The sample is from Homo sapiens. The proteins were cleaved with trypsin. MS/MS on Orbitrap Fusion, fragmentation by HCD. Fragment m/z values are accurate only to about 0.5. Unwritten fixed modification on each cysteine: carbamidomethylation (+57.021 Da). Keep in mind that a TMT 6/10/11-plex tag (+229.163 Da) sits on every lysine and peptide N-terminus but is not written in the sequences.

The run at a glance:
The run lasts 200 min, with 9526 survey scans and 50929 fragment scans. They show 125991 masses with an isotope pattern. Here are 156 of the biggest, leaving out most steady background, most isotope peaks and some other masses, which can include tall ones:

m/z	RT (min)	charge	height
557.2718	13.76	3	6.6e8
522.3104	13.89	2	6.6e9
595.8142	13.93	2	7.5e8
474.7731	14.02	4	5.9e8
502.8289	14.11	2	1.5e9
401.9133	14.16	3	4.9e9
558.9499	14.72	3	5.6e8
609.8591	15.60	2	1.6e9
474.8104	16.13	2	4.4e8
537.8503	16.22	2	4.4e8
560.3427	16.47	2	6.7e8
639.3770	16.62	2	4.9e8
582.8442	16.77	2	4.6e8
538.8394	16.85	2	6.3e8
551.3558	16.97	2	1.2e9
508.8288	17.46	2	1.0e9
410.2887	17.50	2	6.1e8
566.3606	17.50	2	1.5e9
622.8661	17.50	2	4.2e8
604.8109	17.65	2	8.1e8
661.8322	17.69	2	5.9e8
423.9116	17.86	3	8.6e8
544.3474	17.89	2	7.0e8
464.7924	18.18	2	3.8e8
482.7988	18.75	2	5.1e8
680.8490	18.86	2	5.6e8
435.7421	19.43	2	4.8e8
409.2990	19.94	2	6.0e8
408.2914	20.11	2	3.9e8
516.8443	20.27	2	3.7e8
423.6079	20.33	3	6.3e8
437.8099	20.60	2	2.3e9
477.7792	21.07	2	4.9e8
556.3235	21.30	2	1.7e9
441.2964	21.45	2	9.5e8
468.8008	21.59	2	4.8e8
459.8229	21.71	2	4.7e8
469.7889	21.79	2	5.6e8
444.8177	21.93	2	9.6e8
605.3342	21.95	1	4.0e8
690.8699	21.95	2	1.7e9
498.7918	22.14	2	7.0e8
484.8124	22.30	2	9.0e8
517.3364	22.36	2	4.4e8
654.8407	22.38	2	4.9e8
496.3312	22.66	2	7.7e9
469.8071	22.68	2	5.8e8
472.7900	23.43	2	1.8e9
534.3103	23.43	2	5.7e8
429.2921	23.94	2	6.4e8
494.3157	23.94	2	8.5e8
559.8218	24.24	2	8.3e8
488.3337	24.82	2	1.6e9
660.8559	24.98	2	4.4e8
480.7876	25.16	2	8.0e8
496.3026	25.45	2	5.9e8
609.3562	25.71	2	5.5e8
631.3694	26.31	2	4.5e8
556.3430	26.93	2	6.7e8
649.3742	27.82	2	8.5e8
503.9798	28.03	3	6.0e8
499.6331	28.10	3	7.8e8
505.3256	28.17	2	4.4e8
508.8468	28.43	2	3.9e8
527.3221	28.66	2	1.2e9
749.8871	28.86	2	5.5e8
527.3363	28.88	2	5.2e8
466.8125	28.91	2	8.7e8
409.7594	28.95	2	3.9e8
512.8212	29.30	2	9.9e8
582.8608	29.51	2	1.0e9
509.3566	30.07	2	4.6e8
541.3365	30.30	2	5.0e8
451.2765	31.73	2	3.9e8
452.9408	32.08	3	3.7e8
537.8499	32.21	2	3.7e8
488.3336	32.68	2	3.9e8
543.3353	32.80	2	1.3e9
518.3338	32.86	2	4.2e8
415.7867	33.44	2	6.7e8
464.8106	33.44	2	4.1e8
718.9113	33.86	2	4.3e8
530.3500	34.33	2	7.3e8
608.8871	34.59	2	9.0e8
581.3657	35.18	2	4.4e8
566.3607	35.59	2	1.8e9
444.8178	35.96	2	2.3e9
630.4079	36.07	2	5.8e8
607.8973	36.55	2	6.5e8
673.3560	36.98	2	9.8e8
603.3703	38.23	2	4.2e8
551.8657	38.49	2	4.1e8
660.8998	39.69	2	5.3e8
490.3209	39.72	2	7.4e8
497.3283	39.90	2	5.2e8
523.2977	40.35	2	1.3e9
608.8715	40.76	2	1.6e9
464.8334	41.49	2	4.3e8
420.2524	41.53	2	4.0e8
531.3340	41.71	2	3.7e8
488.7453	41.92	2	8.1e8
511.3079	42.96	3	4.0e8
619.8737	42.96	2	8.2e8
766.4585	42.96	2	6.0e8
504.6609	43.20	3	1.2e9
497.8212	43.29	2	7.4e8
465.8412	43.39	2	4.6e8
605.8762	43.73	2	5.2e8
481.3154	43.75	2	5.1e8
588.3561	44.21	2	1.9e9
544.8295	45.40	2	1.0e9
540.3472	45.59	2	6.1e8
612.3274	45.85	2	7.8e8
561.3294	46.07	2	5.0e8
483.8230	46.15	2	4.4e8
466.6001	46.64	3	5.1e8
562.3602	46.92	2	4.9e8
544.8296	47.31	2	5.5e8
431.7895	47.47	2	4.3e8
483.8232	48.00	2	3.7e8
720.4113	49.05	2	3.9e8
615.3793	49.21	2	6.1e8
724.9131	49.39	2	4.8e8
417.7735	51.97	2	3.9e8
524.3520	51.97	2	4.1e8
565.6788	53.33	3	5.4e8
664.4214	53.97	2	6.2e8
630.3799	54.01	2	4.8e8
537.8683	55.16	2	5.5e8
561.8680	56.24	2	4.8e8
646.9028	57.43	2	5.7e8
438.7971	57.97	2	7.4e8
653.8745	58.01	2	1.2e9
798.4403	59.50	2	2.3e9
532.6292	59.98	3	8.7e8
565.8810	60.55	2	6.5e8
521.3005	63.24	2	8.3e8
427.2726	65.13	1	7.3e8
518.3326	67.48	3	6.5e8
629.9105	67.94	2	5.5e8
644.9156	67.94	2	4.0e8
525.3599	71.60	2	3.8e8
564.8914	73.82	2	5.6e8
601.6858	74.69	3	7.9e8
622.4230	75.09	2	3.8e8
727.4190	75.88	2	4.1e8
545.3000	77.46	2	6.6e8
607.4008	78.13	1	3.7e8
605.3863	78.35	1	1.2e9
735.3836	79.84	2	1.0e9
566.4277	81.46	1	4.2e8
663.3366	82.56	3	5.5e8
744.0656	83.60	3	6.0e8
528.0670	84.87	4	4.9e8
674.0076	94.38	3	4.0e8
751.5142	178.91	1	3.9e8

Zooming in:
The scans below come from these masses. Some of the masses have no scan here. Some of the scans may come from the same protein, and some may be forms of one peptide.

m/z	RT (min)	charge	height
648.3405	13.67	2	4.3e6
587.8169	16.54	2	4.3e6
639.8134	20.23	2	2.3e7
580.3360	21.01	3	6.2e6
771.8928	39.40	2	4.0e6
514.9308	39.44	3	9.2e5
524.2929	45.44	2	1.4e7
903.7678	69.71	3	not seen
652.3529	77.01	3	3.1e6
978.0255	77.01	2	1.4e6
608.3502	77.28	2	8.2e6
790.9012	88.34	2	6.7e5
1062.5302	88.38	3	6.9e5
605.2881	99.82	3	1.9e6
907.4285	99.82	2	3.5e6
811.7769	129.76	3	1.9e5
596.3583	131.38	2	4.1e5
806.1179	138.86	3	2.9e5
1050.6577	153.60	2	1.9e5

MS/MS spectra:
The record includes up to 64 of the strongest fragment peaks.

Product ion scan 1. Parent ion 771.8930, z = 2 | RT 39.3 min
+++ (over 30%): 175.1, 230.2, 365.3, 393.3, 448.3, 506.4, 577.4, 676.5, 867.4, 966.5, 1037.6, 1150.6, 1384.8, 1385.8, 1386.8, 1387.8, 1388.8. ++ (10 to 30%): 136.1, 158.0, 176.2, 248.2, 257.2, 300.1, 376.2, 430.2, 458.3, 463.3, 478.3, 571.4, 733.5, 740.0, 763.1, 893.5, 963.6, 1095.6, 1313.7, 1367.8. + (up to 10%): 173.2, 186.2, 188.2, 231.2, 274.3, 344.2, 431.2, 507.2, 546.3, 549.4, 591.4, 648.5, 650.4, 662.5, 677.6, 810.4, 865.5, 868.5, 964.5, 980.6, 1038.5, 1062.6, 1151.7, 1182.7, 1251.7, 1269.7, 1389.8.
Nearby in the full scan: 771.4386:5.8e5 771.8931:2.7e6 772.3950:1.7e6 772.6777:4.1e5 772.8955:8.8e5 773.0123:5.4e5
Assignment: YLAVGCSDSSVR
Assignment confidence: high, 99%
From: DDB1- and CUL4-associated factor 6 (DCAF6, Q58WW2)
Peak annotations:
y4	448.3
b3	577.4
b1	393.3
b2	506.4
y1	175.1
b4	676.5
y10	1037.6
y11	1150.6
y8	867.4
a1	365.3
y9	966.5
b8	1095.6
b5	733.5
a2	478.3
imm. Y	136.1
prec-H2O++	763.1
b6	893.5
y2-NH3	257.2
b7	980.6
a3	549.4
b9	1182.7
y11 M+1	1151.7
b4 M+1	677.6
y5-NH3	546.3
a6	865.5
b10	1269.7
y7	810.4
y10 M+1	1038.5
a4	648.5
y8 M+1	868.5
y3-NH3	344.2
b10-H2O	1251.7
y2	274.3
y6	650.4
b2 M+1	507.2

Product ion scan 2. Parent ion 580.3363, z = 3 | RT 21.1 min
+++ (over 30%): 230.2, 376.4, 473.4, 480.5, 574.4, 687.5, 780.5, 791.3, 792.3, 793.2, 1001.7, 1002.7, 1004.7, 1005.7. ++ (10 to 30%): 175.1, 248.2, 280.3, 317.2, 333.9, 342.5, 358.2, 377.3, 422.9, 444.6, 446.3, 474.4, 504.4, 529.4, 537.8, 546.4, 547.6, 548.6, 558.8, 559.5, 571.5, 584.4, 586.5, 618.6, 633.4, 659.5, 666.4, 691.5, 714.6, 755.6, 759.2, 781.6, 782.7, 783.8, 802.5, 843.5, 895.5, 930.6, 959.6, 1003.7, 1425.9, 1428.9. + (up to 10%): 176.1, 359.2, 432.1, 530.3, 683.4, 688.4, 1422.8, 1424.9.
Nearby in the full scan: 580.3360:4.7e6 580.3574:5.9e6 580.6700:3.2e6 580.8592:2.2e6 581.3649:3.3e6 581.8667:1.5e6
Assignment: KQEDFEQK
Assignment confidence: high, 99%
From: Protein KRI1 homolog (KRI1, Q8N9T8)
Peak annotations:
b4++	480.5
a2	687.5
prec-H2O+++	574.4
y1	376.4
y4	780.5
b6++	618.6
y2	504.4
b3++	422.9
b4	959.6
a1	559.5
y3++	317.2
y4 M+1	781.6
b2++ or y1-H2O	358.2
y3	633.4
y5	895.5
y1 M+1	377.3

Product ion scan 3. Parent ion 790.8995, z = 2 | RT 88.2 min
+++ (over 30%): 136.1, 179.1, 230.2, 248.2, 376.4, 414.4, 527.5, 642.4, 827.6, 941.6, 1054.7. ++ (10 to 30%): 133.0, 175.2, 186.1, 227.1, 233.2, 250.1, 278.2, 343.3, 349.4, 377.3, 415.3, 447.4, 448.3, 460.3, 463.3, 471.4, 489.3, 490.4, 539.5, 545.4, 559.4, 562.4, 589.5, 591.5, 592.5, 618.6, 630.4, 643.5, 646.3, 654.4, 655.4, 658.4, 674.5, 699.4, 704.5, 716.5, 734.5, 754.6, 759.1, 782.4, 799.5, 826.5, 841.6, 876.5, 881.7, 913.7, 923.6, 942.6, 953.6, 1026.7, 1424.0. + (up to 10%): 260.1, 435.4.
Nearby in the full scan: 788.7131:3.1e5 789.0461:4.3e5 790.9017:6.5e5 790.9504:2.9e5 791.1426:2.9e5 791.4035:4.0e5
Assignment: LALDGQNIYNAC
Assignment confidence: high, 99%
From: Polypyrimidine tract-binding protein 2 (PTBP2, Q9UKA9)
Peak annotations:
b7	941.6
b4	642.4
b6	827.6
y1	179.1
b3	527.5
b8	1054.7
b2	414.4
imm. Y	136.1
y2	250.1
b7 M+1	942.6
b1	343.3
a8	1026.7
b5	699.4
b7-H2O	923.6
a6	799.5
b4 M+1	643.5
b2 M+1	415.3

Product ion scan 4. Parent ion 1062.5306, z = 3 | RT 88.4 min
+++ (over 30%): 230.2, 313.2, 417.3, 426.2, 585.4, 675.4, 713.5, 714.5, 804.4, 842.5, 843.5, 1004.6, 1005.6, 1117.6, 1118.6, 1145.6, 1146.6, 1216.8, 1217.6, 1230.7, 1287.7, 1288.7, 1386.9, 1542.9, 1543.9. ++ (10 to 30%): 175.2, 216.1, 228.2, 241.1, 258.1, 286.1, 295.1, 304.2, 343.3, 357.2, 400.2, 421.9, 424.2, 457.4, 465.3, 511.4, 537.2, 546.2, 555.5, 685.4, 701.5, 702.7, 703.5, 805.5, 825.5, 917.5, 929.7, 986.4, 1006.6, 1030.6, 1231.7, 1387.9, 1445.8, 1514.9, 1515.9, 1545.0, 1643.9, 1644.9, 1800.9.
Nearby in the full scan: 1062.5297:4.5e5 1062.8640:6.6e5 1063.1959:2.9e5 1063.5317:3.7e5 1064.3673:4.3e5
Assignment: INQQESTDAAVQEPSQLISLEEENQR
Assignment confidence: high, 99%
From: Islet cell autoantigen 1 (ICA1, Q05084)
Peak annotations:
b5	842.5
b10	1287.7
b4	713.5
y13	1542.9
y8	1004.6
b8	1145.6
b8 M+1	1146.6
y9	1117.6
b9	1216.8
b10 M+1	1288.7
b5 M+1	843.5
y3	417.3
b11	1386.9
y5	675.4
b9 M+1	1217.6
b3	585.4
b4 M+1	714.5
y10	1230.7
y9 M+1	1118.6
y6	804.4
b11 M+1	1387.9
y4	546.2
y1	175.2
b4++	357.2
b5++	421.9
b1	343.3
b6++	465.3
y7	917.5
b6	929.7
y6 M+1	805.5
b12	1514.9
b2	457.4
b5-NH3	825.5
b7	1030.6
y10 M+1	1231.7
y3-NH3	400.2
y12	1445.8
b13	1643.9
a4	685.4

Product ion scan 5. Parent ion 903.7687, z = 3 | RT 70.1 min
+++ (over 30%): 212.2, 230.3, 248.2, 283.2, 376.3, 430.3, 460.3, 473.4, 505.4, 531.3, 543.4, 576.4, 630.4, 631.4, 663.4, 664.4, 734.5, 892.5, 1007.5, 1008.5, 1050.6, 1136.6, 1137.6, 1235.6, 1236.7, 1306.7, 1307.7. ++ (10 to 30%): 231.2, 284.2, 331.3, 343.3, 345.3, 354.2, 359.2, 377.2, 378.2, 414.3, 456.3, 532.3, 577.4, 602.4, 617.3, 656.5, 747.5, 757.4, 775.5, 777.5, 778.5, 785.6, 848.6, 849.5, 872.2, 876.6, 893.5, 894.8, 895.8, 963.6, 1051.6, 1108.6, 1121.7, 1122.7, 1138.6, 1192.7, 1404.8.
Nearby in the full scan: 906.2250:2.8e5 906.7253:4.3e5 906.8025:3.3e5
Assignment: DDAVFDDEVAPNAASDNASAEK
Assignment confidence: high, 99%
From: Beta/gamma crystallin domain-containing protein 1 (CRYBG1, Q9Y4K1)
Peak annotations:
b8	1136.6
b4	630.4
y1	376.3
b7	1007.5
b8 M+1	1137.6
y4	663.4
b2	460.3
b3	531.3
b7 M+1	1008.5
b6	892.5
y11	1306.7
y3	576.4
b9	1235.6
y8	1050.6
y2	505.4
y5	734.5
b9 M+1	1236.7
b4 M+1	631.4
b6 M+1	893.5
y9	1121.7
b5	777.5
y1 M+1	377.2
y6	848.6
y8 M+1	1051.6
b3 M+1	532.3
y7	963.6
a4	602.4
y10	1192.7
y3 M+1	577.4
y9 M+1	1122.7
b1	345.3
a8	1108.6

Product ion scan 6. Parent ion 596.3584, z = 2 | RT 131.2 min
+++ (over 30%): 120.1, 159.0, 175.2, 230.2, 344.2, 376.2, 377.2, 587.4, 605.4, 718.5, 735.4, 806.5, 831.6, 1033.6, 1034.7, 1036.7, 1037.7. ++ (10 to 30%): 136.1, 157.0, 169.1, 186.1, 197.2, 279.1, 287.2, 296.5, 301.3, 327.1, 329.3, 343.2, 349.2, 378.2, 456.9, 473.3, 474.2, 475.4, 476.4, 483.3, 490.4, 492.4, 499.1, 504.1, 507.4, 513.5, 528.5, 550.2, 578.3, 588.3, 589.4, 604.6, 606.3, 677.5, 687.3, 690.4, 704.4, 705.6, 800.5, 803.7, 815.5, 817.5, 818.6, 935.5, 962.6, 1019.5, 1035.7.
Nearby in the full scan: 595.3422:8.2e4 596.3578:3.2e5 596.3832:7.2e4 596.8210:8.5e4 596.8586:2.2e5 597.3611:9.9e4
Assignment: FLDLLWR
Assignment confidence: high, 98%
From: Dolichyldiphosphatase 1 (DOLPP1, Q86YN1)
Peak annotations:
b3	605.4
b5	831.6
b4	718.5
y1	175.2
imm. W	159.0
imm. F	120.1
y2-NH3	344.2
y6	815.5
b2	490.4
b3 M+1	606.3
a1	349.2
y3	474.2
y2-H2O	343.2

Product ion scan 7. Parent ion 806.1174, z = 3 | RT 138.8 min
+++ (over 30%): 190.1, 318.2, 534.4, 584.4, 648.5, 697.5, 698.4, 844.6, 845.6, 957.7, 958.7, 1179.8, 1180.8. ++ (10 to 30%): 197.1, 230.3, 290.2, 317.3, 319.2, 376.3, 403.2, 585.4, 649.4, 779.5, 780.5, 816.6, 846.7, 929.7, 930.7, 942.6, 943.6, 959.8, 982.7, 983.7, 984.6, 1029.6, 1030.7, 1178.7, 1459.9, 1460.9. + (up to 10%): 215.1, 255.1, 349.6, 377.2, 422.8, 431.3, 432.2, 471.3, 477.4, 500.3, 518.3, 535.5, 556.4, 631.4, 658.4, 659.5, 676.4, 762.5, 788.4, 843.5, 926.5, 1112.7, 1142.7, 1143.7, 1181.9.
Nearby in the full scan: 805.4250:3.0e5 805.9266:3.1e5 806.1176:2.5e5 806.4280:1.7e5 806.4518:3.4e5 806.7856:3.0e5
Assignment: SPGIIFIPGYLSYMNGTK
Assignment confidence: high, 99%
From: Palmitoyl-protein thioesterase ABHD10, mitochondrial (ABHD10, Q9NUJ1)
Peak annotations:
b6	844.6
b5	697.5
b7	957.7
b6 M+1	845.6
b7 M+1	958.7
b4	584.4
b5 M+1	698.4
y3	534.4
y4	648.5
y5	779.5
y1	376.3
y7	1029.6
y6	942.6
y4 M+1	649.4
y11	1459.9
b4 M+1	585.4
y5 M+1	780.5
b1	317.3
y7 M+1	1030.7
a6	816.6
a7	929.7
y6 M+1	943.6
y3 M+1	535.5
y8	1142.7
y2	477.4
b9++ or a4	556.4
b6++	422.8
y1 M+1	377.2
b3	471.3
y5-NH3	762.5
y8 M+1	1143.7
y4-NH3	631.4

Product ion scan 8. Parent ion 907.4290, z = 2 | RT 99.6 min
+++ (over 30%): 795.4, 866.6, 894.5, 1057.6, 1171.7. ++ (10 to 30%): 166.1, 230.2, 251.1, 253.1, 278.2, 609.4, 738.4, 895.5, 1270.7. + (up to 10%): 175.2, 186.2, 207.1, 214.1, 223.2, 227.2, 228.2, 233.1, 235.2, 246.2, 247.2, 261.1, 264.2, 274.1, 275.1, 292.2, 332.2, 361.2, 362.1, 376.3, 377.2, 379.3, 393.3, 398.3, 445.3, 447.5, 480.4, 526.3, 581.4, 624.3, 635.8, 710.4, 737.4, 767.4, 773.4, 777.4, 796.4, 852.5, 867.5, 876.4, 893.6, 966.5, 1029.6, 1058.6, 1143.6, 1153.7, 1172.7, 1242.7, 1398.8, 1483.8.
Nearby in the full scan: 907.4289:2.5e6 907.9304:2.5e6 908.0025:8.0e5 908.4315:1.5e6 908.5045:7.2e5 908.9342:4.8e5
Assignment: YSEEGVYNVQYSF
Assignment confidence: high, 99%
From: Palmitoyl-protein thioesterase ABHD10, mitochondrial (ABHD10, Q9NUJ1)
Peak annotations:
b6	894.5
b5	795.4
b8	1171.7
b7	1057.6
a6	866.6
b4	738.4
b9	1270.7
y2	253.1
b3	609.4
b6 M+1	895.5
y1	166.1
b5 M+1	796.4
b1	393.3
b8 M+1	1172.7
a8	1143.6
b10	1398.8
a7	1029.6
b2	480.4
b6-H2O	876.4
y4-H2O	526.3
y3-H2O	398.3
a4	710.4
a9	1242.7
y2-H2O	235.2
b5-H2O	777.4
a5	767.4
a3	581.4
b8-H2O	1153.7

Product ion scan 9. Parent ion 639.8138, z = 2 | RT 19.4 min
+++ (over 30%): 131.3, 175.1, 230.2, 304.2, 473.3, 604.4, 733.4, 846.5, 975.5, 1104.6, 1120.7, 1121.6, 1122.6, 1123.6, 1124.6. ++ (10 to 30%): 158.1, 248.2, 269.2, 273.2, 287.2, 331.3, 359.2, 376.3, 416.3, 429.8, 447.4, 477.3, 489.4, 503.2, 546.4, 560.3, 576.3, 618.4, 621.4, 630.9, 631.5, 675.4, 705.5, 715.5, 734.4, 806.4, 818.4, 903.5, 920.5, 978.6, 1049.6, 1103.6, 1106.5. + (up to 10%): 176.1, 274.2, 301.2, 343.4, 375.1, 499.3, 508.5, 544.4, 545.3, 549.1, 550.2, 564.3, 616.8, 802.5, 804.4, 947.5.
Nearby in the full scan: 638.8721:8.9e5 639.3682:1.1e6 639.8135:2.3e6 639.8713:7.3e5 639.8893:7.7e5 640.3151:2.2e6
Assignment: ENMEIEER
Assignment confidence: high, 99%
From: SWI/SNF-related matrix-associated actin-dependent regulator of chromatin subfamily A member 1 (SMARCA1, P28370)
Peak annotations:
b4	733.4
y2	304.2
y1	175.1
b6	975.5
b5	846.5
b3	604.4
b7	1104.6
b2	473.3
y7	920.5
b1	359.2
prec-H2O++	630.9
y4	546.4
a1	331.3
b4 M+1	734.4
a3	576.3
y7-NH3	903.5
y6	806.4
y5	675.4
a5	818.4
y3-NH3	416.3
a6	947.5

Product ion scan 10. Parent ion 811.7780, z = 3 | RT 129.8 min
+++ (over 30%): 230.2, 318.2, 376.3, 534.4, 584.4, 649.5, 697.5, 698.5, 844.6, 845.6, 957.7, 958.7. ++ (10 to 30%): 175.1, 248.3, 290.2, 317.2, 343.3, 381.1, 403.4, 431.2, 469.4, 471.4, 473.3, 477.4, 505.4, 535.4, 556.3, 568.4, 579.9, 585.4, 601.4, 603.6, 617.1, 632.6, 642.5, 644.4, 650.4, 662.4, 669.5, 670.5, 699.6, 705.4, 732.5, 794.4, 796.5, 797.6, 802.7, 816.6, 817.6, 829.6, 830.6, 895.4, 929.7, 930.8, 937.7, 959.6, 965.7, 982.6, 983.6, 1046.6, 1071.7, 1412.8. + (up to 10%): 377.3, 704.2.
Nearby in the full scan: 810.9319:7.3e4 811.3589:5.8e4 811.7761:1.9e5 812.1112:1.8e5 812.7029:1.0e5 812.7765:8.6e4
Relative to scan 7, the neutral mass is about 16.98 Da heavier. Shared peaks include scan 7's b3, b4, b5, b6, b7, y1, y2 and y3. Moved by the same mass: scan 7's y5 to 796.5, y7 to 1046.6.
Assignment: SPGIIFIPGYLSYM(+15.99)N(+0.98)GTK
Assignment confidence: high, 98%
From: Palmitoyl-protein thioesterase ABHD10, mitochondrial (ABHD10, Q9NUJ1)
Peak annotations:
b6	844.6
b5	697.5
y3	534.4
b7	957.7
b6 M+1	845.6
b4	584.4
y4	649.5
y1	376.3
b5 M+1	698.5
y3 M+1	535.4
y5	796.5
b4 M+1	585.4
y4 M+1	650.4
a5	669.5
b1	317.2
y2	477.4
b3	471.4
a6	816.6
b9++	556.3
y5 M+1	797.6
y7	1046.6
y1 M+1	377.3

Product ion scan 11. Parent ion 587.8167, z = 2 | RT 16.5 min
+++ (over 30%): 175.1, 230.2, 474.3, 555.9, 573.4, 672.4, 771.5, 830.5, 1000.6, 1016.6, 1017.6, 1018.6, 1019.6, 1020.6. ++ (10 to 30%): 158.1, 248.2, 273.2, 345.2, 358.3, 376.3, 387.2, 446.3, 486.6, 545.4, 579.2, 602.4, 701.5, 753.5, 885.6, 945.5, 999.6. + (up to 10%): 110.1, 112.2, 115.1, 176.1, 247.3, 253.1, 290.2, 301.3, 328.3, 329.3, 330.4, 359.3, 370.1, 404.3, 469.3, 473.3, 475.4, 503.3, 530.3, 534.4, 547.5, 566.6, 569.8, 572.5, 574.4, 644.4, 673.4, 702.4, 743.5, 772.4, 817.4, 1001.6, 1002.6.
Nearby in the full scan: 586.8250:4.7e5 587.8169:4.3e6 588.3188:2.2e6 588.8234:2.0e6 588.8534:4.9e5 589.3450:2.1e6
Assignment: DEVVVNDR
Assignment confidence: high, 99%
From: Tissue alpha-L-fucosidase (FUCA1, P04066)
Peak annotations:
y1	175.1
b4	672.4
b3	573.4
b7	1000.6
b2	474.3
y7	830.5
b5	771.5
prec-H2O++	579.2
y6	701.5
b1	345.2
y2-NH3	273.2
y1-NH3	158.1
y3-NH3	387.2
a2	446.3
b5-H2O	753.5
y5	602.4
a3	545.4
b6	885.6
a4	644.4
b7 M+1	1001.6
b4 M+1	673.4
y4	503.3
y6 M+1	702.4
b5 M+1	772.4
y3	404.3
y2	290.2
b3 M+1	574.4
a5	743.5
b2 M+1	475.4

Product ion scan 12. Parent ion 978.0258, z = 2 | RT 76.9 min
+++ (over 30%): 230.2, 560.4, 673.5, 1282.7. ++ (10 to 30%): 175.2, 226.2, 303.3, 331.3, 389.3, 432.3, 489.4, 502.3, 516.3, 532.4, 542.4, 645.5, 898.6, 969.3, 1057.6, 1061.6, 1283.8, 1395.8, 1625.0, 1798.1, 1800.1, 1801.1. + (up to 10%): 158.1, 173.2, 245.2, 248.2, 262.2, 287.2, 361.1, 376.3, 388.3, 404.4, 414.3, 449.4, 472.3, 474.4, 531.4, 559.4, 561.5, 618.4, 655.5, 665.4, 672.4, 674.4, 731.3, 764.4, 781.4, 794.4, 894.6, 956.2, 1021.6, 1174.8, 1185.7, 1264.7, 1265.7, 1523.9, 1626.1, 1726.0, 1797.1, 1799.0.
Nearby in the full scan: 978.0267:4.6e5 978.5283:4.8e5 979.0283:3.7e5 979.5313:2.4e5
Assignment: TTQIPQYLYEGGISR
Assignment confidence: high, 99%
From: ATP-dependent RNA helicase DHX33 (DHX33, Q9H6R0)
Peak annotations:
y11	1282.7
b3	560.4
b4	673.5
y5	489.4
y4 or b2	432.3
a4	645.5
a3	532.4
y11 M+1	1283.8
b1	331.3
y12	1395.8
y1	175.2
a1	303.3
y14	1625.0
b3-H2O	542.4
prec-H2O++	969.3
b7	1061.6
b6	898.6
y9	1057.6
b4 M+1	674.4
y13 or b11	1523.9
y7	781.4
b8	1174.8
b3 M+1	561.5
y6	618.4
y11-NH3	1265.7
y2-NH3	245.2
y11-H2O	1264.7
y8	894.6
y1-NH3	158.1
y7-NH3	764.4
y10	1185.7
y2	262.2
a2	404.4
y14 M+1	1626.1
b4-H2O	655.5
y5-NH3	472.3

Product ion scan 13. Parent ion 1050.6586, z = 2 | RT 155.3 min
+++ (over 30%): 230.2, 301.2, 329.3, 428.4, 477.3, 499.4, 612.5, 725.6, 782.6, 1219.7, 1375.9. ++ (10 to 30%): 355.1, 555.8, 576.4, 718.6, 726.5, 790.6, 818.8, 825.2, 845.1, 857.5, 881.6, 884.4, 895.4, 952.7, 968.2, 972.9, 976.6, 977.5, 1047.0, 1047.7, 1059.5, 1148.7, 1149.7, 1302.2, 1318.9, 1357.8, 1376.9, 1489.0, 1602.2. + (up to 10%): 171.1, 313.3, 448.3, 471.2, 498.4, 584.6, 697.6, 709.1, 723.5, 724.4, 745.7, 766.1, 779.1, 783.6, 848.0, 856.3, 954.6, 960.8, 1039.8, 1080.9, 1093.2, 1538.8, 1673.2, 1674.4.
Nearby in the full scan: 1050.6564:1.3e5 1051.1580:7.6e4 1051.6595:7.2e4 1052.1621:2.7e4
Assignment: VVALIGVATAADTLVTK
Assignment confidence: high, 99%
From: Palmitoyl-protein thioesterase ABHD10, mitochondrial (ABHD10, Q9NUJ1)
Peak annotations:
b4	612.5
b3	499.4
b5	725.6
y12	1375.9
b1	329.3
b2	428.4
b6	782.6
a1	301.2
y2	477.3
y10	1219.7
y13	1489.0
y5	790.6
b7	881.6
y3	576.4
y8	1047.7
y7	976.6
y9	1148.7
y11	1318.9
y9 M+1	1149.7
y12-H2O	1357.8
y12 M+1	1376.9
b8	952.7
b5 M+1	726.5
a5	697.6
b6 M+1	783.6
a4	584.6

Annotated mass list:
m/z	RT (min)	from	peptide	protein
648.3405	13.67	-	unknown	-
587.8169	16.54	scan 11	DEVVVNDR	FUCA1
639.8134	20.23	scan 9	ENMEIEER	SMARCA1
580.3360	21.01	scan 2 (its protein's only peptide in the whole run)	KQEDFEQK	KRI1 (rests on one peptide)
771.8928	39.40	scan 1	YLAVGCSDSSVR	DCAF6
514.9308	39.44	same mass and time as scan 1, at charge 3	YLAVGCSDSSVR	DCAF6
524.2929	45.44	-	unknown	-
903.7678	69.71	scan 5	DDAVFDDEVAPNAASDNASAEK	CRYBG1
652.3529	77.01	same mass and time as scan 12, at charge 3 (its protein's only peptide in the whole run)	TTQIPQYLYEGGISR	DHX33 (rests on one peptide)
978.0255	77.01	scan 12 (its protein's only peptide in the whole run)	TTQIPQYLYEGGISR	DHX33 (rests on one peptide)
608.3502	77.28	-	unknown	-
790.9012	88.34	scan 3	LALDGQNIYNAC	PTBP2
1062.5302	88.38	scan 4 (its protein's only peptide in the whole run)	INQQESTDAAVQEPSQLISLEEENQR	ICA1 (rests on one peptide)
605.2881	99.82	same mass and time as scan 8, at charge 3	YSEEGVYNVQYSF	ABHD10
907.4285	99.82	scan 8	YSEEGVYNVQYSF	ABHD10
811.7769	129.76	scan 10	SPGIIFIPGYLSYM(+15.99)N(+0.98)GTK	ABHD10
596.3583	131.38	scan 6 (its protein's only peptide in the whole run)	FLDLLWR	DOLPP1 (rests on one peptide)
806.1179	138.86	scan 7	SPGIIFIPGYLSYMNGTK	ABHD10
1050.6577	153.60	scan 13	VVALIGVATAADTLVTK	ABHD10

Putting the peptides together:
- Scans 7, 8, 10 and 13: 3 peptides of Palmitoyl-protein thioesterase ABHD10, mitochondrial (ABHD10, Q9NUJ1). These scans cover residues 75-92, 169-185 and 209-221 of its 306 residues.